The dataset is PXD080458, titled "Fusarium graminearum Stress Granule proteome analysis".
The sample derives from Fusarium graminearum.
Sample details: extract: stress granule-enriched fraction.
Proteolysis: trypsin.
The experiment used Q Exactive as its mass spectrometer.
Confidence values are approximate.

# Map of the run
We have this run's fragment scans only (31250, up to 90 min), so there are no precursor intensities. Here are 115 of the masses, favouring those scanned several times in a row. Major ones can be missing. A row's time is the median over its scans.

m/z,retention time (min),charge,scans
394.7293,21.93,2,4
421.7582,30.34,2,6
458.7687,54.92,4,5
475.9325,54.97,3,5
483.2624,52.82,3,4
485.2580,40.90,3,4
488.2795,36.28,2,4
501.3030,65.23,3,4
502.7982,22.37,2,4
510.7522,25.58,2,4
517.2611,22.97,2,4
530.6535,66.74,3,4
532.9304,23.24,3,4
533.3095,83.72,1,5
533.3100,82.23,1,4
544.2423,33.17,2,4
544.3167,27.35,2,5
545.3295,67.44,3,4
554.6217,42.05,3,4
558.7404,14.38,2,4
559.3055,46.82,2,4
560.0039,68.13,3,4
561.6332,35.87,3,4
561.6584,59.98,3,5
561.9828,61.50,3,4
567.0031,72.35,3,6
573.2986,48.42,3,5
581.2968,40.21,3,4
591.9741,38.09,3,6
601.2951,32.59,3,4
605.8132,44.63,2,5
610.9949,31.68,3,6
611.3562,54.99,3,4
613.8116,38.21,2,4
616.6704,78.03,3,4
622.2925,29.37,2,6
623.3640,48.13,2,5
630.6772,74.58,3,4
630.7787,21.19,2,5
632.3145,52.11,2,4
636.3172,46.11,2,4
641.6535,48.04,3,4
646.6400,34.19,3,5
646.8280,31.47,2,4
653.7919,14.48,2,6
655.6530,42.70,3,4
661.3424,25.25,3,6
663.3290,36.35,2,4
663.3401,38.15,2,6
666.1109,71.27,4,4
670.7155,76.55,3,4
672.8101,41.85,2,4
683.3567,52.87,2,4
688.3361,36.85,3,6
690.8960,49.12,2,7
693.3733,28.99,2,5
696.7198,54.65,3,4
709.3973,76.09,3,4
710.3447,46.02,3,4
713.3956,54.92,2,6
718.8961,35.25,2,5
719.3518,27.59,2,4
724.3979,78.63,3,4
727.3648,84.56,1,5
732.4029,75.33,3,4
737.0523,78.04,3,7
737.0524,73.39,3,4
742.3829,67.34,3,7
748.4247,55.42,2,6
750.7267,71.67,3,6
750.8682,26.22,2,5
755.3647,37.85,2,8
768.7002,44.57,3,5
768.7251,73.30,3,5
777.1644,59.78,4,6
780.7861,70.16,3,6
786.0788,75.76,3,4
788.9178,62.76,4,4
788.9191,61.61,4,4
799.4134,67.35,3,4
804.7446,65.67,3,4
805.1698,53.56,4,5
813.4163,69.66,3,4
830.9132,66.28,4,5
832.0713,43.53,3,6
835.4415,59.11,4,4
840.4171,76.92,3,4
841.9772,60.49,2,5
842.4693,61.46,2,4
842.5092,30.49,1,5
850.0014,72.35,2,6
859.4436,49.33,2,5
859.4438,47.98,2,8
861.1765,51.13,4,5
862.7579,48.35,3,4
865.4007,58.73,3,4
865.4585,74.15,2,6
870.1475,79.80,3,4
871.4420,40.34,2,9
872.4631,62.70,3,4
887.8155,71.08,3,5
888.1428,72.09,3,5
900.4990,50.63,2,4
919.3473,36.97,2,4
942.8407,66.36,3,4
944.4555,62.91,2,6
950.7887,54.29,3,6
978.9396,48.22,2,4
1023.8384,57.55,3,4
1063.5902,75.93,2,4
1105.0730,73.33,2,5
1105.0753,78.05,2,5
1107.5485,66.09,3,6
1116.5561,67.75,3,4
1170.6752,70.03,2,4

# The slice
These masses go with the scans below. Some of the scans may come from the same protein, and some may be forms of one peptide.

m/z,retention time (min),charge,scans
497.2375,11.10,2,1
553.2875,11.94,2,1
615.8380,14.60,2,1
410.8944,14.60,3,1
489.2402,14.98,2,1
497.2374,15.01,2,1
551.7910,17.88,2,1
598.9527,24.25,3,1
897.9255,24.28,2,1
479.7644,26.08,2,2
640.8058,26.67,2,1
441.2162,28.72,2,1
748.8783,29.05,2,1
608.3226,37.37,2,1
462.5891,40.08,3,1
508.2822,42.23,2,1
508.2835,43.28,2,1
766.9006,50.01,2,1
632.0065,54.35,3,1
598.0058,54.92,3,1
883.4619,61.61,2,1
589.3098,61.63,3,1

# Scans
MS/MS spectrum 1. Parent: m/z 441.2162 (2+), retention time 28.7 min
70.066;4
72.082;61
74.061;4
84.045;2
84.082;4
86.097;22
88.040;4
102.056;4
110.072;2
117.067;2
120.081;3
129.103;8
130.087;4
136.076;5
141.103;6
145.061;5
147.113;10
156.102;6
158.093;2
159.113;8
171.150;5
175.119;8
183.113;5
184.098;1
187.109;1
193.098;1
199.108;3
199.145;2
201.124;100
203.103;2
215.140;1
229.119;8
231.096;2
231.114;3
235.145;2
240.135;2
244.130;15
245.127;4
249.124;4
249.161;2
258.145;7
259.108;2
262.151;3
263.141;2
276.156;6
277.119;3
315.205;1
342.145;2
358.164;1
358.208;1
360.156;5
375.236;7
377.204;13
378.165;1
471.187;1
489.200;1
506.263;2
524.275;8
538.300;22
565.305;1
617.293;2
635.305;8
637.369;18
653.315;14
Marked peaks: 74.061 immonium T, 84.045 immonium E-H2O, 84.082 immonium K-NH3, 86.097 immonium L/I, 88.040 a1, 102.056 immonium E, 120.081 immonium F, 129.103 y1-H2O, 130.087 y1-NH3, 147.113 y1, 201.124 a2, 229.119 b2, 231.114 int. FT-H2O, 249.124 int. FT, 258.145 y2-H2O, 259.108 int. EF-H2O, 276.156 y2, 277.119 int. EF, 358.164 b3, 360.156 int. EFT-H2O, 377.204 y3, 378.165 int. EFT, 506.263 y4-H2O, 524.275 y4, 635.305 y5-H2O, 653.315 y5
Proposed sequence: DIEFTEK - firm
From: Obg-like ATPase 1 (FG02764.1, I1RGA6, Gibberella zeae)
Probably mixed in: SGVVYLSR/2 at m/z 440.75, with 145.061 b2, 175.119 y1, 244.130 b3, 262.151 y2, 375.236 y3, 538.300 y4, 637.369 y5

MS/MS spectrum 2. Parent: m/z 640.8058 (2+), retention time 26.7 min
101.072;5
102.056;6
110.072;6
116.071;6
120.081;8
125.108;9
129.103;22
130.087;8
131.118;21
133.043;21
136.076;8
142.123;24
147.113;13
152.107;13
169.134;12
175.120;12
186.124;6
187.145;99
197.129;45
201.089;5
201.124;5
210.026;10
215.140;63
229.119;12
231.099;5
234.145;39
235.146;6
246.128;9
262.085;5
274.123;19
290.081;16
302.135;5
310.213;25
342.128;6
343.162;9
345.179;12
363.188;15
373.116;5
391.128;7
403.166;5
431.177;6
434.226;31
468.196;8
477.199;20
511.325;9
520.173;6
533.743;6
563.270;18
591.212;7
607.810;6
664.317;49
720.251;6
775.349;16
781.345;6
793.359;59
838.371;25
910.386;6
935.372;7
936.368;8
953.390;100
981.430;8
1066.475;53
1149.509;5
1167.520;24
Marked peaks: 102.056 immonium E, 129.103 y1-H2O, 130.087 y1-NH3, 133.043 immonium C(cam), 147.113 y1, 187.145 a2, 197.129 b2-H2O, 201.089 int. EA, 215.140 b2, 231.099 int. ET, 234.145 y2, 235.146 y2 13C, 246.128 int. LC[Carbamidomethyl]-CO, 262.085 int. C[Carbamidomethyl]E-CO, 274.123 int. LC[Carbamidomethyl], 290.081 int. C[Carbamidomethyl]E, 302.135 int. TEA, 310.213 b3-H2O, 345.179 y3-H2O, 363.188 y3, 373.116 int. C[Carbamidomethyl]ET-H2O, 391.128 int. C[Carbamidomethyl]ET, 403.166 int. LC[Carbamidomethyl]E, 431.177 int. ETEA, 434.226 y4, 468.196 y8-H2O++, 477.199 y8++, 520.173 int. C[Carbamidomethyl]ETE, 533.743 y9++, 563.270 y5, 664.317 y6, 775.349 y7-H2O, 793.359 y7, 935.372 y8-H2O, 936.368 y8-NH3, 953.390 y8, 1066.475 y9, 1149.509 y10-H2O, 1167.520 y10
Proposed sequence: LTLC[Carbamidomethyl]ETEAESK - firm
From: Obg-like ATPase 1 (FG02764.1, I1RGA6, Gibberella zeae)

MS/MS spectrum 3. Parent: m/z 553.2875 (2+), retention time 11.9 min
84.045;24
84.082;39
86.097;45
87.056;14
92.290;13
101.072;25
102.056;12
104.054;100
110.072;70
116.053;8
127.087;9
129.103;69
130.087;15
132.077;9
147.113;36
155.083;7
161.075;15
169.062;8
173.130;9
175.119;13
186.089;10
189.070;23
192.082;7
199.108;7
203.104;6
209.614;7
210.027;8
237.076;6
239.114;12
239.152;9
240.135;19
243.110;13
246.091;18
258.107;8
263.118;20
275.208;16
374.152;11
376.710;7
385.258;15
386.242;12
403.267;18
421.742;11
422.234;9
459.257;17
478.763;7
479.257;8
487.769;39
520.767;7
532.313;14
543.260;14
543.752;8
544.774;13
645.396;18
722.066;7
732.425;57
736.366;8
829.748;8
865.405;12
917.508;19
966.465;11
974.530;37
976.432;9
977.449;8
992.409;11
Marked peaks: 84.045 immonium E-H2O, 84.082 immonium K-NH3, 86.097 immonium L/I, 101.072 immonium Q, 102.056 immonium E, 104.054 immonium M, 129.103 y1-H2O, 130.087 y1-NH3, 147.113 y1, 161.075 a2, 186.089 int. GQ, 189.070 b2, 243.110 int. GGQ, 246.091 b3, 258.107 int. EQ, 275.208 y2, 374.152 b4, 385.258 y3-H2O, 386.242 y3-NH3, 403.267 y3, 421.742 y7-H2O++, 422.234 y7-NH3++, 459.257 y8++, 478.763 y9-H2O++, 479.257 y9-NH3++, 487.769 y9++, 532.313 y4, 544.774 precursor-NH3++, 645.396 y5, 732.425 y6, 917.508 y8, 974.530 y9
Proposed sequence: MGGQSLEQKK - firm
From: Obg-like ATPase 1 (FG02764.1, I1RGA6, Gibberella zeae)

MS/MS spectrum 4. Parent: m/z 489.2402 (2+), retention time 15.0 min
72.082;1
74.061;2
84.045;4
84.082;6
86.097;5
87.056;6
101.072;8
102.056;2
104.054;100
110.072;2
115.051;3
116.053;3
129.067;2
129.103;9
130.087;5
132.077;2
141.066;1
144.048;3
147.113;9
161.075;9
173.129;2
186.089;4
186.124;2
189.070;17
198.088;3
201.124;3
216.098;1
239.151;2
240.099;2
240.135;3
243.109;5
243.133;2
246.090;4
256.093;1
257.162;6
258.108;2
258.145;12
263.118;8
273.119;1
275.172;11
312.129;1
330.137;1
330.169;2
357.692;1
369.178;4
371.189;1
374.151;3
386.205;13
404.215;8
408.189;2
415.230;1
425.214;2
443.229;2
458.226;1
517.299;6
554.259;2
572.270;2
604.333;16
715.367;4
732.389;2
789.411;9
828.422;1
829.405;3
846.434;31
Relative to scan 3, the neutral mass is about 128.09 Da lighter. Recurring here: that scan's b2, b3, b4 and y1. Moved by the same mass: that scan's y3 to 275.172 (y2 here), y4 to 404.215 (y3 here), y5 to 517.299 (y4 here), y6 to 604.333 (y5 here), y8 to 789.411 (y7 here).
Marked peaks: 84.045 immonium E-H2O, 84.082 immonium K-NH3, 86.097 immonium L/I, 87.056 int. GG-CO, 101.072 immonium Q, 102.056 immonium E, 104.054 immonium M, 115.051 int. GG, 129.103 y1-H2O, 130.087 y1-NH3, 147.113 y1, 161.075 a2, 173.129 int. SL-CO, 186.089 int. GQ, 189.070 b2, 198.088 int. QS-H2O, 201.124 int. SL, 216.098 int. QS, 240.099 int. EQ-H2O, 243.109 int. GGQ, 243.133 int. LE, 246.090 b3, 257.162 y2-H2O, 258.108 int. EQ, 258.145 y2-NH3, 273.119 int. GQS, 275.172 y2, 330.169 int. SLE, 357.692 y6-H2O++, 374.151 b4, 386.205 y3-H2O, 404.215 y3, 458.226 int. QSLE, 517.299 y4, 604.333 y5, 715.367 y6-NH3, 732.389 y6, 789.411 y7, 828.422 y8-H2O, 829.405 y8-NH3, 846.434 y8
Proposed sequence: MGGQSLEQK - firm
From: Obg-like ATPase 1 (FG02764.1, I1RGA6, Gibberella zeae)

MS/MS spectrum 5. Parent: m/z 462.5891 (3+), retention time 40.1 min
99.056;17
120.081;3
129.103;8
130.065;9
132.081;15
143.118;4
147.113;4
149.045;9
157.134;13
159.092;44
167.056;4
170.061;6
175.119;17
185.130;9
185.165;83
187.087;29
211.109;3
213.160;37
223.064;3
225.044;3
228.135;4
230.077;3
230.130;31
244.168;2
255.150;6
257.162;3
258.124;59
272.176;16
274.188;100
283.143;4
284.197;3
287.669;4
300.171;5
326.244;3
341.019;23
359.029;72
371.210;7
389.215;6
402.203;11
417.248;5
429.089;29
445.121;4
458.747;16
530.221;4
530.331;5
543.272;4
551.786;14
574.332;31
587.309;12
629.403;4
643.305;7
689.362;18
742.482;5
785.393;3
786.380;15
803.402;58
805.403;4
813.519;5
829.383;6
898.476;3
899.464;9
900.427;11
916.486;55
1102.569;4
Marked peaks: 157.134 int. LA-CO, 159.092 immonium W, 175.119 y1, 185.130 int. LA, 185.165 a2, 213.160 b2, 228.135 int. LN, 230.077 int. ND, 230.130 int. AW-CO, 257.162 y2-NH3, 258.124 int. AW, 272.176 int. WL-CO, 274.188 y2, 284.197 b3, 287.669 y5++, 300.171 int. WL, 371.210 int. LAW, 389.215 y3, 402.203 y7++, 458.747 y8++, 543.272 y9-NH3++, 551.786 y9++, 574.332 y5, 587.309 y10++, 689.362 y6, 785.393 y7-H2O, 786.380 y7-NH3, 803.402 y7, 898.476 y8-H2O, 899.464 y8-NH3, 916.486 y8, 1102.569 y9
Proposed sequence: VLAWLNDGKDVR - firm
From: Obg-like ATPase 1 (FG02764.1, I1RGA6, Gibberella zeae)

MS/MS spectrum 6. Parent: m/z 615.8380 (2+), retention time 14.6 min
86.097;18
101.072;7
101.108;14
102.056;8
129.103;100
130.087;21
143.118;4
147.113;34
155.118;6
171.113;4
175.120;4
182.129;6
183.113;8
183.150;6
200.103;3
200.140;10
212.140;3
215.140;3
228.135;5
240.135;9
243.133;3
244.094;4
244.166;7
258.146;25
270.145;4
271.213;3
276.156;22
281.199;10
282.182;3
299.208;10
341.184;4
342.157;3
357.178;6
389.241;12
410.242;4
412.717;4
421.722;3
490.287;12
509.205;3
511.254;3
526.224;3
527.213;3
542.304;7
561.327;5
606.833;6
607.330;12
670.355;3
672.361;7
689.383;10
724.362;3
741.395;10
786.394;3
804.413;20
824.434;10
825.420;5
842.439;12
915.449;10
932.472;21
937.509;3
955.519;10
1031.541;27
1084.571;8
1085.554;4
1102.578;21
Marked peaks: 86.097 immonium L/I, 101.072 immonium Q, 101.108 a1, 102.056 immonium E, 129.103 y1-H2O, 130.087 y1-NH3, 143.118 int. AV-CO, 147.113 y1, 171.113 int. AV, 182.129 b2-H2O, 183.113 b2-NH3, 200.103 int. QA, 200.140 b2, 215.140 int. TL, 228.135 int. VQ, 243.133 int. LE, 244.094 int. QD, 258.146 y2-H2O, 271.213 a3, 276.156 y2, 281.199 b3-H2O, 282.182 b3-NH3, 299.208 b3, 389.241 y3, 410.242 b4-NH3, 412.717 b8-H2O++, 421.722 b8++, 490.287 y4, 561.327 y5, 606.833 precursor-H2O++, 607.330 precursor-NH3++, 670.355 b6, 672.361 y6-NH3, 689.383 y6, 724.362 b7-NH3, 741.395 b7, 786.394 y7-H2O, 804.413 y7, 824.434 b8-H2O, 825.420 b8-NH3, 842.439 b8, 915.449 y8-NH3, 932.472 y8, 937.509 b9-H2O, 955.519 b9, 1031.541 y9, 1084.571 b10, 1085.554 y10-NH3, 1102.578 y10
Proposed sequence: KAVQDQATLEK - firm
From: Obg-like ATPase 1 (FG02764.1, I1RGA6, Gibberella zeae)

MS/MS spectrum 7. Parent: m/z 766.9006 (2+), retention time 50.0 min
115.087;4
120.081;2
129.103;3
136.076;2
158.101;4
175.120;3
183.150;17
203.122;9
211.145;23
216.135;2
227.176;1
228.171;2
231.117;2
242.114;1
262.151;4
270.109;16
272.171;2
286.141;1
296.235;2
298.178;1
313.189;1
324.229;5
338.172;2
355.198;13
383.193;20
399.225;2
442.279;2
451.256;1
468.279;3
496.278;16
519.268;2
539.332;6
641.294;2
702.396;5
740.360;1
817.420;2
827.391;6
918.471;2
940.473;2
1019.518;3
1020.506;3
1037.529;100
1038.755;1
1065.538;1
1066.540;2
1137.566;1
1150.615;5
Marked peaks: 136.076 immonium Y, 175.120 y1, 183.150 int. PL-CO, 211.145 int. PL, 227.176 int. LI, 242.114 a3, 262.151 y2, 270.109 b3, 298.178 int. PIS, 324.229 int. PLI, 355.198 a4, 383.193 b4, 496.278 b5, 519.268 y9++, 641.294 y5, 740.360 y6, 827.391 y7, 940.473 y8, 1019.518 y9-H2O, 1020.506 y9-NH3, 1037.529 y9, 1150.615 y10
Proposed sequence: GDPLIPISVSYESR - firm
From: Obg-like ATPase 1 (FG02764.1, I1RGA6, Gibberella zeae)
Probably mixed in: MVPSKPMC[Carbamidomethyl]VEAFTDYPPLGR/3 at m/z 765.70, with 231.117 b2, 442.279 y4, 539.332 y5, 702.396 y6, 817.420 y7, 918.471 y8, 1065.538 y9

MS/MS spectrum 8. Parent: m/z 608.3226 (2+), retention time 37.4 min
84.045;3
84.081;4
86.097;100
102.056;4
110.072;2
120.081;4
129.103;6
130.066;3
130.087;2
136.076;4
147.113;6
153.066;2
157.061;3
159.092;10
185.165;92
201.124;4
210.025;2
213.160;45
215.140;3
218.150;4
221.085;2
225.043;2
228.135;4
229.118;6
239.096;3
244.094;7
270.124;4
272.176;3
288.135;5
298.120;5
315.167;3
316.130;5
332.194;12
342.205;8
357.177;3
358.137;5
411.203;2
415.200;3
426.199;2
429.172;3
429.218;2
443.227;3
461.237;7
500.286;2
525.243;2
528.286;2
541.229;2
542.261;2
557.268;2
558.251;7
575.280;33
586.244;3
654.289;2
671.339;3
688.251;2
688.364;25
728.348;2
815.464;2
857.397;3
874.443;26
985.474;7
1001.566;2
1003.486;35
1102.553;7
Marked peaks: 84.045 immonium E-H2O, 84.081 immonium K-NH3, 86.097 immonium L/I, 102.056 immonium E, 129.103 y1-H2O, 130.087 y1-NH3, 147.113 y1, 159.092 immonium W, 185.165 a2, 201.124 y2-NH3, 213.160 b2, 218.150 y2, 228.135 int. IN, 229.118 int. VE, 244.094 int. NE, 288.135 int. EW-CO, 298.120 int. EW-H2O, 315.167 y3-NH3, 316.130 int. EW, 332.194 y3, 342.205 b3, 357.177 int. INE, 358.137 int. NEN, 415.200 int. VEW, 429.172 int. NENA, 443.227 y4-H2O, 461.237 y4, 500.286 a4, 528.286 b4, 557.268 y5-H2O, 558.251 y5-NH3, 575.280 y5, 671.339 y6-NH3, 688.364 y6, 874.443 y7, 985.474 y8-H2O, 1003.486 y8, 1102.553 y9
Proposed sequence: IVEWINENAK - firm
From: Obg-like ATPase 1 (FG02764.1, I1RGA6, Gibberella zeae)

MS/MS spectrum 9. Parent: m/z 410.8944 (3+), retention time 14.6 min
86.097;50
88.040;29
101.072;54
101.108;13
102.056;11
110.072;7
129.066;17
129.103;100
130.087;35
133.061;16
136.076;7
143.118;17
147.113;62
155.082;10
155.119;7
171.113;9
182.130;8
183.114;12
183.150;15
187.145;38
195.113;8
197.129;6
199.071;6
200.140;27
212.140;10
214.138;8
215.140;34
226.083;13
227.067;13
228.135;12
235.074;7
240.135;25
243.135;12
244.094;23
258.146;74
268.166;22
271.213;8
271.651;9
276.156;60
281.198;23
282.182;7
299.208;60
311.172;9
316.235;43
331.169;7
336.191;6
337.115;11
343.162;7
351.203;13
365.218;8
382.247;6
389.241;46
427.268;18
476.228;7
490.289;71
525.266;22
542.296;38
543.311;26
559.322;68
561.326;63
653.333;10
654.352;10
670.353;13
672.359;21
Same neutral mass as scan 6, in a different charge state and at about the same time. The peaks in common include scan 6's b2, b3, b6, y1, y2, y3, y4 and y5.
Marked peaks: 86.097 immonium L/I, 88.040 immonium D, 101.072 immonium Q, 101.108 a1, 102.056 immonium E, 129.103 y1-H2O, 130.087 y1-NH3, 143.118 int. AV-CO, 147.113 y1, 171.113 int. AV, 182.130 b2-H2O, 183.114 b2-NH3, 187.145 int. TL-CO, 197.129 int. TL-H2O, 200.140 b2, 214.138 b4++, 215.140 int. TL, 228.135 int. VQ, 243.135 int. LE, 244.094 int. QD, 258.146 y2-H2O, 271.213 a3, 271.651 b5++, 276.156 y2, 281.198 b3-H2O, 282.182 b3-NH3, 299.208 b3, 336.191 y6-H2O++, 343.162 int. VQD, 389.241 y3, 427.268 b4, 490.289 y4, 525.266 b5-NH3, 542.296 b5, 543.311 y5-H2O, 561.326 y5, 653.333 b6-NH3, 670.353 b6, 672.359 y6-NH3
Proposed sequence: KAVQDQATLEK - firm
From: Obg-like ATPase 1 (FG02764.1, I1RGA6, Gibberella zeae)

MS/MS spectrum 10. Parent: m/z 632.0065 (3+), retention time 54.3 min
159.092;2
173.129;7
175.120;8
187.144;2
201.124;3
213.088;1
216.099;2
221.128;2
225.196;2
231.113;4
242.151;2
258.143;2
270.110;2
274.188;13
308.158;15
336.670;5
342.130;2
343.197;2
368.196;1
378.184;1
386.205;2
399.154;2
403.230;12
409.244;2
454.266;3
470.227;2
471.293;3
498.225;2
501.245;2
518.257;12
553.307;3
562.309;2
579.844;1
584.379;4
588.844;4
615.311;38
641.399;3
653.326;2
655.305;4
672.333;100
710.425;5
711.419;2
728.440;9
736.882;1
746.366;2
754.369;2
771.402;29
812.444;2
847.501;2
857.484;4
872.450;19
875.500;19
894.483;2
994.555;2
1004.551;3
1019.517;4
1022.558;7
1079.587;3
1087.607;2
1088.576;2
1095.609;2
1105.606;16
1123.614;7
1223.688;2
Marked peaks: 173.129 int. TV-CO, 175.120 y1, 201.124 int. TV, 213.088 int. PD, 242.151 int. LQ, 258.143 int. LGS, 270.110 int. GPD, 274.188 y2, 308.158 y5++, 336.670 y6++, 342.130 int. PDE, 343.197 int. TLQ, 386.205 y7++, 399.154 int. GPDE, 403.230 y3, 454.266 b4-NH3, 471.293 b4, 518.257 y4, 553.307 b10-H2O++, 562.309 b10++, 584.379 b5, 615.311 y5, 641.399 b6, 655.305 y6-NH3, 672.333 y6, 710.425 b7-H2O, 754.369 y7-NH3, 771.402 y7, 847.501 a8, 857.484 b8-H2O, 872.450 y8, 875.500 b8, 1004.551 b9-H2O, 1019.517 y9, 1105.606 b10-H2O, 1123.614 b10
Proposed sequence: KTLQLGSFFTVGPDEVR - firm
From: Obg-like ATPase 1 (FG02764.1, I1RGA6, Gibberella zeae)

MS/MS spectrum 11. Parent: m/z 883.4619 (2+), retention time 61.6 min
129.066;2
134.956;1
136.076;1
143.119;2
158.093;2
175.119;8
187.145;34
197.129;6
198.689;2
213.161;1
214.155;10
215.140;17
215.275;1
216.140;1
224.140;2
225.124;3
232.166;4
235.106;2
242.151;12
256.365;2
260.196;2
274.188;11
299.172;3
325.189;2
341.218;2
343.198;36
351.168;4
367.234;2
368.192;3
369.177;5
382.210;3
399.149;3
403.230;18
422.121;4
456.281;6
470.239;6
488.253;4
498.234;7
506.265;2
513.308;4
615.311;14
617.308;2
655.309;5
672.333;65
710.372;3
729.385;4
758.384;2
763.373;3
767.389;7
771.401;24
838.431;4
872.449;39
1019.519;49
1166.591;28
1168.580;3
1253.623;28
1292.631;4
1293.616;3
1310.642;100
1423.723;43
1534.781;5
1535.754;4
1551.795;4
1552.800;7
Compared with scan 10, the neutral mass is about 128.09 Da lighter. Shared peaks include scan 10's y1, y2, y3, y5, y6, y7, y8 and y9. Moved by the same mass: scan 10's b4 to 343.198 (b3 here), b5 to 456.281 (b4 here), b6 to 513.308 (b5 here).
Marked peaks: 158.093 y1-NH3, 175.119 y1, 187.145 a2, 197.129 b2-H2O, 214.155 int. LQ-CO, 215.140 b2, 242.151 int. LQ, 274.188 y2, 299.172 int. QLG, 325.189 b3-H2O, 343.198 b3, 369.177 int. VGPD, 399.149 int. GPDE, 403.230 y3, 456.281 b4, 513.308 b5, 615.311 y5, 655.309 y6-NH3, 672.333 y6, 767.389 y14-H2O++, 771.401 y7, 872.449 y8, 1019.519 y9, 1166.591 y10, 1253.623 y11, 1292.631 y12-H2O, 1293.616 y12-NH3, 1310.642 y12, 1423.723 y13, 1551.795 y14, 1552.800 y14 13C
Proposed sequence: TLQLGSFFTVGPDEVR - firm
From: Obg-like ATPase 1 (FG02764.1, I1RGA6, Gibberella zeae)

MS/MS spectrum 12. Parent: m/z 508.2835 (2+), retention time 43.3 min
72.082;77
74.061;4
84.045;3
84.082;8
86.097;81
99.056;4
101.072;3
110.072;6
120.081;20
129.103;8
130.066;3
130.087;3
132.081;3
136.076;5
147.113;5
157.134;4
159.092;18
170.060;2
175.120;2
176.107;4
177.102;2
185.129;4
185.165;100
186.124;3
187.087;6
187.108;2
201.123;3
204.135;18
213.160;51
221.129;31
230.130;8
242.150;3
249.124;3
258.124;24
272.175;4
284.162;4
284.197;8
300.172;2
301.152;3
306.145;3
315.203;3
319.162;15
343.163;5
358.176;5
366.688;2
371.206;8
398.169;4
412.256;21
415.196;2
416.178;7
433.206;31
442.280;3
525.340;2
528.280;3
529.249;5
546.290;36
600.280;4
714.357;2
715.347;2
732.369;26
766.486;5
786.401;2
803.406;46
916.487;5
Against scan 5, the neutral mass is about 370.19 Da lighter. The peaks in common include scan 5's b2 and b3. Moved by the same mass: that scan's y5 to 204.135 (y2 here), y6 to 319.162 (y3 here), y7 to 433.206 (y4 here), y8 to 546.290 (y5 here), y9 to 732.369 (y6 here).
Marked peaks: 72.082 immonium V, 84.082 immonium K-NH3, 86.097 immonium L/I, 129.103 y1-H2O, 130.087 y1-NH3, 147.113 y1, 157.134 int. LA-CO, 159.092 immonium W, 185.129 int. LA, 185.165 a2, 186.124 y2-H2O, 187.108 y2-NH3, 204.135 y2, 213.160 b2, 230.130 int. AW-CO, 258.124 int. AW, 272.175 int. WL-CO, 284.197 b3, 300.172 int. WL, 301.152 y3-H2O, 319.162 y3, 343.163 int. LND, 358.176 y6-NH3++, 366.688 y6++, 371.206 int. LAW, 415.196 y4-H2O, 416.178 y4-NH3, 433.206 y4, 528.280 y5-H2O, 546.290 y5, 714.357 y6-H2O, 715.347 y6-NH3, 732.369 y6, 803.406 y7, 916.487 y8
Proposed sequence: VLAWLNDGK - firm
From: Obg-like ATPase 1 (FG02764.1, I1RGA6, Gibberella zeae)
Probably mixed in: TFGALLPPAK/2 at m/z 507.80, with 249.124 b2, 306.145 b3, 315.203 y3, 412.256 y4, 525.340 y5, 766.486 y8

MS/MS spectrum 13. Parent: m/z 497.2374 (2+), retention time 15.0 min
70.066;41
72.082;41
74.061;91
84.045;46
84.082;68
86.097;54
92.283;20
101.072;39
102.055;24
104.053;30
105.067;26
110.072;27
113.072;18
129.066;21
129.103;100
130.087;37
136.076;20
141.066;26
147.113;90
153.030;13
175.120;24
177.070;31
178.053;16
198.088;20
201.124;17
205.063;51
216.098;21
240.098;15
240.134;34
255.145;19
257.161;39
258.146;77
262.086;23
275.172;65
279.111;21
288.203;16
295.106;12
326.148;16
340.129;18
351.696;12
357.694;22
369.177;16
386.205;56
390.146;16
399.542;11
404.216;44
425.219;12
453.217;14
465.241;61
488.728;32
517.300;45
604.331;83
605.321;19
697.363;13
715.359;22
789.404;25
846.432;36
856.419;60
Against scan 4, the neutral mass is about 15.99 Da heavier. Recurring here: that scan's y1, y2, y3, y4, y5, y7 and y8. Moved by the same mass: that scan's b2 to 205.063, b3 to 262.086, b4 to 390.146.
Marked peaks: 84.045 immonium E-H2O, 84.082 immonium K-NH3, 86.097 immonium L/I, 101.072 immonium Q, 102.055 immonium E, 104.053 immonium M, 129.103 y1-H2O, 130.087 y1-NH3, 141.066 b2-CH4SO, 147.113 y1, 177.070 a2, 198.088 b3-CH4SO, 201.124 int. SL, 205.063 b2, 216.098 int. QS, 257.161 y2-H2O, 258.146 y2-NH3, 262.086 b3, 275.172 y2, 326.148 b4-CH4SO, 357.694 y6-H2O++, 386.205 y3-H2O, 390.146 b4, 404.216 y3, 465.241 precursor-CH4SO++, 488.728 precursor-NH3++, 517.300 y4, 604.331 y5, 715.359 y6-NH3, 789.404 y7, 846.432 y8
Proposed sequence: M[Oxidation]GGQSLEQK - firm
From: Obg-like ATPase 1 (FG02764.1, I1RGA6, Gibberella zeae)

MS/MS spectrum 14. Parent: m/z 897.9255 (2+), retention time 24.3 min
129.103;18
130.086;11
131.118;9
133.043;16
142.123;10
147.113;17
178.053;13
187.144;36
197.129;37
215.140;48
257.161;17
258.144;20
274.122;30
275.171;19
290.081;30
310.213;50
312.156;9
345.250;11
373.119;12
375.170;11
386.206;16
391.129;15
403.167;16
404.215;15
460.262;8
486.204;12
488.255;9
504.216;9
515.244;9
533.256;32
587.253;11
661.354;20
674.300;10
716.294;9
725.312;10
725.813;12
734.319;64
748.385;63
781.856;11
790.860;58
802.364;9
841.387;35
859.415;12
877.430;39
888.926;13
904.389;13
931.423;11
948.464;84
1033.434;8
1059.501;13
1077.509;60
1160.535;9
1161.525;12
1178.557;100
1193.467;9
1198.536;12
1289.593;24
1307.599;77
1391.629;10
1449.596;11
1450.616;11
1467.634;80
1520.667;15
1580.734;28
Relative to scan 2, the neutral mass is about 514.24 Da heavier. The peaks in common include that scan's b2 and y1. Shifted by that mass: scan 2's y2 to 748.385 (y6 here), y3 to 877.430 (y7 here), y4 to 948.464 (y8 here), y5 to 1077.509 (y9 here), y6 to 1178.557 (y10 here).
Marked peaks: 129.103 y1-H2O, 130.086 y1-NH3, 133.043 immonium C(cam), 147.113 y1, 187.144 a2, 197.129 b2-H2O, 215.140 b2, 257.161 y2-H2O, 258.144 y2-NH3, 274.122 int. LC[Carbamidomethyl], 275.171 y2, 290.081 int. C[Carbamidomethyl]E, 310.213 b3-H2O, 373.119 int. C[Carbamidomethyl]ET-H2O, 375.170 int. TLC[Carbamidomethyl], 386.206 y3-H2O, 391.129 int. C[Carbamidomethyl]ET, 403.167 int. LC[Carbamidomethyl]E, 404.215 y3, 460.262 a4, 488.255 b4, 504.216 int. TLC[Carbamidomethyl]E, 515.244 y4-H2O, 533.256 y4, 661.354 y5, 725.312 y12-H2O++, 725.813 y12-NH3++, 734.319 y12++, 748.385 y6, 781.856 y13-H2O++, 790.860 y13++, 841.387 y14++, 859.415 y7-H2O, 877.430 y7, 888.926 precursor-H2O++, 948.464 y8, 1059.501 y9-H2O, 1077.509 y9, 1160.535 y10-H2O, 1161.525 y10-NH3, 1178.557 y10, 1289.593 y11-H2O, 1307.599 y11, 1391.629 b12, 1450.616 y12-NH3, 1467.634 y12
Proposed sequence: LTLC[Carbamidomethyl]ETEAESKEEQK - firm
From: Obg-like ATPase 1 (FG02764.1, I1RGA6, Gibberella zeae)

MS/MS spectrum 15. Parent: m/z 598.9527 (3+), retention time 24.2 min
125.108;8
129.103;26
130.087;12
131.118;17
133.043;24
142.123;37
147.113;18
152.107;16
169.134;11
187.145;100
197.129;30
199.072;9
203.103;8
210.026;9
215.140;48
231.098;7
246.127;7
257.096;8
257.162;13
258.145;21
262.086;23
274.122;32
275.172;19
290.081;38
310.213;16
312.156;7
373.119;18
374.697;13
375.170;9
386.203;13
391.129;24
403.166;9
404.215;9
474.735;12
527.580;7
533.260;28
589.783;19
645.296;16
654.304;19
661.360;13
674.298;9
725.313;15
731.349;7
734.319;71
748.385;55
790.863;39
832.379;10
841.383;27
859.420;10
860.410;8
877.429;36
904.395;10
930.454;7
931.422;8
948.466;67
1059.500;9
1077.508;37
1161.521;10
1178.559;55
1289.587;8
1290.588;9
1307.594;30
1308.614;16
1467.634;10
Same neutral mass as scan 14, at another charge and at about the same time. Recurring here: scan 14's y8, y9, y10, y11, y12, y12++, y13++ and y14++.
Marked peaks: 129.103 y1-H2O, 130.087 y1-NH3, 133.043 immonium C(cam), 147.113 y1, 187.145 a2, 197.129 b2-H2O, 203.103 int. ET-CO, 215.140 b2, 231.098 int. ET, 246.127 int. LC[Carbamidomethyl]-CO, 257.162 y2-H2O, 258.145 y2-NH3, 262.086 int. C[Carbamidomethyl]E-CO, 274.122 int. LC[Carbamidomethyl], 275.172 y2, 290.081 int. C[Carbamidomethyl]E, 310.213 b3-H2O, 373.119 int. C[Carbamidomethyl]ET-H2O, 374.697 y6++, 375.170 int. TLC[Carbamidomethyl], 386.203 y3-H2O, 391.129 int. C[Carbamidomethyl]ET, 403.166 int. LC[Carbamidomethyl]E, 404.215 y3, 474.735 y8++, 527.580 y13+++, 533.260 y4, 589.783 y10++, 645.296 y11-H2O++, 654.304 y11++, 661.360 y5, 725.313 y12-H2O++, 734.319 y12++, 748.385 y6, 790.863 y13++, 832.379 y14-H2O++, 841.383 y14++, 859.420 y7-H2O, 860.410 y7-NH3, 877.429 y7, 930.454 y8-H2O, 948.466 y8, 1059.500 y9-H2O, 1077.508 y9, 1161.521 y10-NH3, 1178.559 y10, 1289.587 y11-H2O, 1290.588 y11-H2O 13C, 1307.594 y11, 1467.634 y12
Proposed sequence: LTLC[Carbamidomethyl]ETEAESKEEQK - firm
From: Obg-like ATPase 1 (FG02764.1, I1RGA6, Gibberella zeae)

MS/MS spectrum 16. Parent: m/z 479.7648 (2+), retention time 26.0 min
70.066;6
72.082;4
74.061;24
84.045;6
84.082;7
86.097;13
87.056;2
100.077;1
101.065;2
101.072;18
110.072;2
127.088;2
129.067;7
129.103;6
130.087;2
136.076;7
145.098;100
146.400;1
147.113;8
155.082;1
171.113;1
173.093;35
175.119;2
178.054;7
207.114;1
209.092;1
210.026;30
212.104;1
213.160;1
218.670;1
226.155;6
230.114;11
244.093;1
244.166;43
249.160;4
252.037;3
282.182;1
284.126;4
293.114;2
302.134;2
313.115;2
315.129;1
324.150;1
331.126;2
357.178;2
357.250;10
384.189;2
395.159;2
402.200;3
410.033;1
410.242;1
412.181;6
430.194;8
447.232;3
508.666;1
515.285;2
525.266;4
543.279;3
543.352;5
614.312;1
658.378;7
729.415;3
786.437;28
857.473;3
Marked peaks: 70.066 immonium P, 72.082 immonium V, 74.061 a1, 84.082 immonium K-NH3, 86.097 immonium L/I, 101.072 int. AG-CO, 129.067 int. AG, 129.103 y1-H2O, 130.087 y1-NH3, 145.098 a2, 147.113 y1, 155.082 b2-H2O, 173.093 b2, 212.104 b3-H2O, 213.160 int. VL, 226.155 y2-H2O, 230.114 b3, 244.093 int. GAD, 244.166 y2, 284.126 int. DSV-H2O, 302.134 int. DSV, 315.129 int. AGAD, 331.126 int. GADS, 357.250 y3, 543.352 y5, 658.378 y6, 729.415 y7, 786.437 y8, 857.473 y9
Proposed sequence: TAGADSVLPK - firm
From: Obg-like ATPase 1 (FG02764.1, I1RGA6, Gibberella zeae)

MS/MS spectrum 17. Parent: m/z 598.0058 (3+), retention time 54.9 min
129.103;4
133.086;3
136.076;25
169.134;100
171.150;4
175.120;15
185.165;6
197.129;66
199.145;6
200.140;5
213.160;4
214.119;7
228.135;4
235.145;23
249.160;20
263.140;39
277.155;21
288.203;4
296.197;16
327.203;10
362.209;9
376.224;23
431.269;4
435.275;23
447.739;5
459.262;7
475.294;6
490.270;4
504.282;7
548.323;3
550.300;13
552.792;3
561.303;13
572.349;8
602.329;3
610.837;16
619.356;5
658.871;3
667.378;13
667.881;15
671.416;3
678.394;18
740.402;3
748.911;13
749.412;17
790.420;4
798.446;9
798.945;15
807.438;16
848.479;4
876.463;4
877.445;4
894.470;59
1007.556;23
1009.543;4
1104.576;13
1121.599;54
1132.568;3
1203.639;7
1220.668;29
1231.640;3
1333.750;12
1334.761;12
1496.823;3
Marked peaks: 136.076 immonium Y, 169.134 a2, 171.150 int. VV-CO, 175.120 y1, 185.165 int. LV-CO, 197.129 b2, 199.145 int. VV, 200.140 int. NL-CO, 213.160 int. LV, 214.119 int. VN, 228.135 int. NL, 235.145 int. VY-CO, 249.160 int. YL-CO, 263.140 int. VY, 277.155 int. YL, 288.203 y2, 296.197 b3, 327.203 int. LVN, 362.209 int. VVY, 376.224 int. VYL, 431.269 a4, 435.275 y3, 447.739 y7++, 459.262 b4, 475.294 int. VVYL, 490.270 int. YLVN, 504.282 y8++, 550.300 y4, 552.792 y9-NH3++, 561.303 y9++, 572.349 b5, 602.329 y10-NH3++, 610.837 y10++, 658.871 y11-NH3++, 667.378 y11++, 667.881 y11++ 13C, 671.416 b6, 678.394 y5, 740.402 y12-NH3++, 748.911 y12++, 749.412 y12++ 13C, 798.446 y13++, 798.945 y13++ 13C, 807.438 y6, 876.463 y7-H2O, 877.445 y7-NH3, 894.470 y7, 1007.556 y8, 1104.576 y9-NH3, 1121.599 y9, 1203.639 y10-NH3, 1220.668 y10, 1333.750 y11, 1334.761 y11 13C, 1496.823 y12
Proposed sequence: PVVYLVNLSEKDFIR - firm
From: Obg-like ATPase 1 (FG02764.1, I1RGA6, Gibberella zeae)

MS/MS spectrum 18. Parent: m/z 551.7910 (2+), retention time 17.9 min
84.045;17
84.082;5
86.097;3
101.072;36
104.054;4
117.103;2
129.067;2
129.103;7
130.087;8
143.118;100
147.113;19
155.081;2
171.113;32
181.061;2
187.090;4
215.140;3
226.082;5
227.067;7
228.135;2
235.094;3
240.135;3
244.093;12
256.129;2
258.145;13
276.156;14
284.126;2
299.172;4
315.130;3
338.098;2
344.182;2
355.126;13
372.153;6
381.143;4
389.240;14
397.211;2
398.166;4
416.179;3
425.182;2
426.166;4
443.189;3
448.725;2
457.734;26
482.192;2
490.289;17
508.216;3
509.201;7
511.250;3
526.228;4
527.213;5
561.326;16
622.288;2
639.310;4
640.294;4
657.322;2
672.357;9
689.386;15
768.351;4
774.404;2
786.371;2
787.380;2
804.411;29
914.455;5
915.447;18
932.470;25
Compared with scan 9, this peptide measures about 128.09 Da lighter. Shared peaks include scan 9's y1, y2, y3, y4 and y5. Moved by the same mass: that scan's b3 to 171.113 (b2 here), b4 to 299.172 (b3 here).
Marked peaks: 84.045 immonium E-H2O, 84.082 immonium K-NH3, 86.097 immonium L/I, 101.072 immonium Q, 129.103 y1-H2O, 130.087 y1-NH3, 143.118 a2, 147.113 y1, 171.113 b2, 215.140 int. TL, 228.135 int. VQ, 244.093 int. QD, 258.145 y2-H2O, 276.156 y2, 299.172 b3, 315.130 int. DQA, 344.182 int. TLE, 372.153 int. QDQ, 389.240 y3, 416.179 int. DQAT, 443.189 int. QDQA, 457.734 y8-H2O++, 490.289 y4, 561.326 y5, 672.357 y6-NH3, 689.386 y6, 787.380 y7-NH3, 804.411 y7, 914.455 y8-H2O, 915.447 y8-NH3, 932.470 y8
Proposed sequence: AVQDQATLEK - firm
From: Obg-like ATPase 1 (FG02764.1, I1RGA6, Gibberella zeae)

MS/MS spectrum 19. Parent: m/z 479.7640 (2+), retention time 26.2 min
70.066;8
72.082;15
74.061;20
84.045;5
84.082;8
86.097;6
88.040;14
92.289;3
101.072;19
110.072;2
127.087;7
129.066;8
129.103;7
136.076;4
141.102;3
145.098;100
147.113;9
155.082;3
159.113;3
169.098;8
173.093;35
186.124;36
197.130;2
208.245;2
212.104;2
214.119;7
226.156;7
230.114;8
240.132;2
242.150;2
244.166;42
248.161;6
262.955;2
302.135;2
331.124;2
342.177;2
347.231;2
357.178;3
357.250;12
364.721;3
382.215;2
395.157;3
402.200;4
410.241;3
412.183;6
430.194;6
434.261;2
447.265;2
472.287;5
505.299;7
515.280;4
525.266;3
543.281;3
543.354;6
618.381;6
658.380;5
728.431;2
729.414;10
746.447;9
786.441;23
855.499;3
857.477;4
Same precursor as scan 16 and at about the same time. Recurring here: scan 16's y1, y2, y3, y5, y6, y7, y8 and y9.
Marked peaks: 70.066 immonium P, 72.082 immonium V, 74.061 a1, 84.082 immonium K-NH3, 86.097 immonium L/I, 88.040 immonium D, 101.072 int. AG-CO, 129.066 int. AG, 129.103 y1-H2O, 145.098 a2, 147.113 y1, 155.082 b2-H2O, 173.093 b2, 212.104 b3-H2O, 226.156 y2-H2O, 230.114 b3, 244.166 y2, 302.135 int. DSV, 331.124 int. GADS, 357.250 y3, 543.354 y5, 658.380 y6, 729.414 y7, 786.441 y8, 857.477 y9
Proposed sequence: TAGADSVLPK - firm
From: Obg-like ATPase 1 (FG02764.1, I1RGA6, Gibberella zeae)
Probably mixed in: NVQLASVTK/2 at m/z 480.28, with 214.119 b2, 248.161 y2, 342.177 b3, 347.231 y3, 434.261 y4, 505.299 y5, 618.381 y6, 746.447 y7

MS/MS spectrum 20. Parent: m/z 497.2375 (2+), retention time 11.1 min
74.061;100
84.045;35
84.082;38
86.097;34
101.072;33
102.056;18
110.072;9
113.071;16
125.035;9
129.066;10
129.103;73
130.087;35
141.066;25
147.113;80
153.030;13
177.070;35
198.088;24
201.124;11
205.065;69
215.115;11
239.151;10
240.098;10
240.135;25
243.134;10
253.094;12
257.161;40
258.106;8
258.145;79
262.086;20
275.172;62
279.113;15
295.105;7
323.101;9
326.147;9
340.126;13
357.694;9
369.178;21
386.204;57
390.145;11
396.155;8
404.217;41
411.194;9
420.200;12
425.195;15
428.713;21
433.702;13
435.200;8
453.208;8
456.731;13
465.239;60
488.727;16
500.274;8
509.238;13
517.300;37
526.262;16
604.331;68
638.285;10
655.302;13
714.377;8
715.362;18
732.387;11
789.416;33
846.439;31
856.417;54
The same precursor as scan 13, but 4 min earlier. Shared peaks include that scan's b4, y1, y2, y3, y4, y5, y7 and y8.
Marked peaks: 84.045 immonium E-H2O, 84.082 immonium K-NH3, 86.097 immonium L/I, 101.072 immonium Q, 102.056 immonium E, 129.103 y1-H2O, 130.087 y1-NH3, 141.066 b2-CH4SO, 147.113 y1, 177.070 a2, 198.088 b3-CH4SO, 201.124 int. SL, 205.065 b2, 243.134 int. LE, 257.161 y2-H2O, 258.145 y2-NH3, 262.086 b3, 275.172 y2, 326.147 b4-CH4SO, 357.694 y6-H2O++, 386.204 y3-H2O, 390.145 b4, 404.217 y3, 465.239 precursor-CH4SO++, 488.727 precursor-NH3++, 500.274 y4-NH3, 517.300 y4, 526.262 b6-CH4SO, 604.331 y5, 714.377 y6-H2O, 715.362 y6-NH3, 732.387 y6, 789.416 y7, 846.439 y8
Proposed sequence: M[Oxidation]GGQSLEQK - firm
From: Obg-like ATPase 1 (FG02764.1, I1RGA6, Gibberella zeae)

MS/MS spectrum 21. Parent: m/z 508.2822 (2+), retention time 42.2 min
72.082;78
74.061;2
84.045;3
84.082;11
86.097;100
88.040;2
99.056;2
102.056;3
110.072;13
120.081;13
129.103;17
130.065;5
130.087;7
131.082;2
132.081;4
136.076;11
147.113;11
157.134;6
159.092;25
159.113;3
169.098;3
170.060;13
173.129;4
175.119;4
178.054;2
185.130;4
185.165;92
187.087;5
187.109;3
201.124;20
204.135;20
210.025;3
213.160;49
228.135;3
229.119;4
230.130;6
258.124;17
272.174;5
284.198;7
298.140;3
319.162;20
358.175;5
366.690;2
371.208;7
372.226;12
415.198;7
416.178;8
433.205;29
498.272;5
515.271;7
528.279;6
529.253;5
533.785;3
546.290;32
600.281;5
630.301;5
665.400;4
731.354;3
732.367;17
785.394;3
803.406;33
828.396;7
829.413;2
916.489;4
Same precursor as scan 12. The peaks in common include that scan's y2, y3, y4, y5, y6, y6++, y7 and y8.
Marked peaks: 72.082 immonium V, 84.082 immonium K-NH3, 86.097 immonium L/I, 88.040 immonium D, 129.103 y1-H2O, 130.087 y1-NH3, 147.113 y1, 157.134 int. LA-CO, 159.092 immonium W, 185.130 int. LA, 185.165 a2, 187.109 y2-NH3, 204.135 y2, 213.160 b2, 228.135 int. LN, 230.130 int. AW-CO, 258.124 int. AW, 284.198 b3, 319.162 y3, 358.175 y6-NH3++, 366.690 y6++, 371.208 int. LAW, 415.198 y4-H2O, 416.178 y4-NH3, 433.205 y4, 528.279 y5-H2O, 546.290 y5, 732.367 y6, 785.394 y7-H2O, 803.406 y7, 916.489 y8
Proposed sequence: VLAWLNDGK - firm
From: Obg-like ATPase 1 (FG02764.1, I1RGA6, Gibberella zeae)

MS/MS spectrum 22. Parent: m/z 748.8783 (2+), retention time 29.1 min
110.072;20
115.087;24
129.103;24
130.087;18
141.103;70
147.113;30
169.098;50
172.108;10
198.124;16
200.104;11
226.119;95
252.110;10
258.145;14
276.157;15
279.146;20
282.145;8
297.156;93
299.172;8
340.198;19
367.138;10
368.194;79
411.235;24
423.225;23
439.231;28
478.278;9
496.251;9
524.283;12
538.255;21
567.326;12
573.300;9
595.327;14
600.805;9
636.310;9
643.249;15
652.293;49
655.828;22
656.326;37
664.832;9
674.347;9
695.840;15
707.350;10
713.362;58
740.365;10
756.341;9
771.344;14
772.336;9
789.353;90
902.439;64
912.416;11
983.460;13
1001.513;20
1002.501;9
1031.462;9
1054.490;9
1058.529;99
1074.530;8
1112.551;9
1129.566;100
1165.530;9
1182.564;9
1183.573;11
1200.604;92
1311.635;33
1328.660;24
Marked peaks: 110.072 immonium H, 129.103 y1-H2O, 130.087 y1-NH3, 141.103 a2, 147.113 y1, 169.098 b2, 172.108 int. QA-CO, 198.124 int. PQ-CO, 200.104 int. QA, 226.119 int. PQ, 252.110 int. HN, 258.145 y2-H2O, 276.157 y2, 279.146 b3-H2O, 297.156 b3, 299.172 int. AAGV, 340.198 a4, 367.138 int. HND, 368.194 b4, 411.235 a5, 423.225 y3, 439.231 b5, 496.251 b6, 524.283 int. PQAAGV, 538.255 y4, 567.326 a7, 595.327 b7, 600.805 y11++, 652.293 y5, 655.828 y12-H2O++, 656.326 y12-NH3++, 664.832 y12++, 713.362 y13++, 740.365 precursor-NH3++, 771.344 y6-H2O, 789.353 y6, 902.439 y7, 1001.513 y8, 1058.529 y9, 1074.530 b11, 1129.566 y10, 1183.573 y11-NH3, 1200.604 y11, 1311.635 y12-NH3, 1328.660 y12
Proposed sequence: APQAAGVIHNDFEK - firm
From: Obg-like ATPase 1 (FG02764.1, I1RGA6, Gibberella zeae)

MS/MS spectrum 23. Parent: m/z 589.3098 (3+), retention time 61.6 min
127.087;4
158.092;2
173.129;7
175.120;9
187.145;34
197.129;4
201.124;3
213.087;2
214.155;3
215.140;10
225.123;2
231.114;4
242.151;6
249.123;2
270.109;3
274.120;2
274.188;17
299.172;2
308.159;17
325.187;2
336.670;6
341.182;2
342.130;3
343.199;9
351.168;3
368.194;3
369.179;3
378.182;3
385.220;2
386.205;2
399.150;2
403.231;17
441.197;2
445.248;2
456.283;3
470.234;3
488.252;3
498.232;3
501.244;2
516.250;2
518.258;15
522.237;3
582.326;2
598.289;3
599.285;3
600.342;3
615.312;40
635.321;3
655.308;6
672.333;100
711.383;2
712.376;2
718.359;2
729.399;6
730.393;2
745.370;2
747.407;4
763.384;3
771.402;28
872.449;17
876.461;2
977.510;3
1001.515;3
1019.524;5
Same neutral mass as scan 11, in a different charge state and at about the same time. Recurring here: that scan's y1, y2, y3, y5, y6, y7, y8 and y9.
Marked peaks: 158.092 y1-NH3, 173.129 int. TV-CO, 175.120 y1, 187.145 a2, 197.129 b2-H2O, 201.124 int. TV, 213.087 int. PD, 214.155 int. LQ-CO, 215.140 b2, 231.114 int. FT-H2O, 242.151 int. LQ, 249.123 int. FT, 270.109 int. GPD, 274.188 y2, 299.172 int. QLG, 308.159 y5++, 325.187 b3-H2O, 336.670 y6++, 342.130 int. PDE, 343.199 b3, 369.179 int. VGPD, 385.220 y3-H2O, 386.205 y7++, 399.150 int. GPDE, 403.231 y3, 441.197 int. PDEV, 456.283 b4, 518.258 y4, 582.326 b6-H2O, 598.289 y5-NH3, 600.342 b6, 615.312 y5, 655.308 y6-NH3, 672.333 y6, 729.399 b7-H2O, 747.407 b7, 771.402 y7, 872.449 y8, 876.461 b8-H2O, 977.510 b9-H2O, 1001.515 y9-H2O, 1019.524 y9
Proposed sequence: TLQLGSFFTVGPDEVR - firm
From: Obg-like ATPase 1 (FG02764.1, I1RGA6, Gibberella zeae)

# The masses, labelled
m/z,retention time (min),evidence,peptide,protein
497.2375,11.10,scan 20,M[Oxidation]GGQSLEQK,Obg-like ATPase 1 (I1RGA6)
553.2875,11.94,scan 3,MGGQSLEQKK,Obg-like ATPase 1 (I1RGA6)
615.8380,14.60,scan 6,KAVQDQATLEK,Obg-like ATPase 1 (I1RGA6)
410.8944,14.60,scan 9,KAVQDQATLEK,Obg-like ATPase 1 (I1RGA6)
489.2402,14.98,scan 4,MGGQSLEQK,Obg-like ATPase 1 (I1RGA6)
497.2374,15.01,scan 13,M[Oxidation]GGQSLEQK,Obg-like ATPase 1 (I1RGA6)
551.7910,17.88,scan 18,AVQDQATLEK,Obg-like ATPase 1 (I1RGA6)
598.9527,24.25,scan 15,LTLC[Carbamidomethyl]ETEAESKEEQK,Obg-like ATPase 1 (I1RGA6)
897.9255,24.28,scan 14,LTLC[Carbamidomethyl]ETEAESKEEQK,Obg-like ATPase 1 (I1RGA6)
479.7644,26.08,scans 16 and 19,TAGADSVLPK,Obg-like ATPase 1 (I1RGA6)
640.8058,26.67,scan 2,LTLC[Carbamidomethyl]ETEAESK,Obg-like ATPase 1 (I1RGA6)
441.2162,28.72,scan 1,DIEFTEK,Obg-like ATPase 1 (I1RGA6)
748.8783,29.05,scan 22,APQAAGVIHNDFEK,Obg-like ATPase 1 (I1RGA6)
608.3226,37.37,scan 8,IVEWINENAK,Obg-like ATPase 1 (I1RGA6)
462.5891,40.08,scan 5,VLAWLNDGKDVR,Obg-like ATPase 1 (I1RGA6)
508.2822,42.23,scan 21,VLAWLNDGK,Obg-like ATPase 1 (I1RGA6)
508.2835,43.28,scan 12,VLAWLNDGK,Obg-like ATPase 1 (I1RGA6)
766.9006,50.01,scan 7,GDPLIPISVSYESR,Obg-like ATPase 1 (I1RGA6)
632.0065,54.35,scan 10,KTLQLGSFFTVGPDEVR,Obg-like ATPase 1 (I1RGA6)
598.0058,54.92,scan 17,PVVYLVNLSEKDFIR,Obg-like ATPase 1 (I1RGA6)
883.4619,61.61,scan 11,TLQLGSFFTVGPDEVR,Obg-like ATPase 1 (I1RGA6)
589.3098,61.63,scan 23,TLQLGSFFTVGPDEVR,Obg-like ATPase 1 (I1RGA6)

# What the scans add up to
- Scans 1, 2, 3, 4, 5, 6, 7, 8, 9, 10, 11, 12, 13, 14, 15, 16, 17, 18, 19, 20, 21, 22 and 23: 16 peptides of Obg-like ATPase 1 (FG02764.1, I1RGA6, Gibberella zeae). These scans cover residues 155-161, 172-203, 225-239, 248-296, 303-319 and 329-342 of its 394 residues.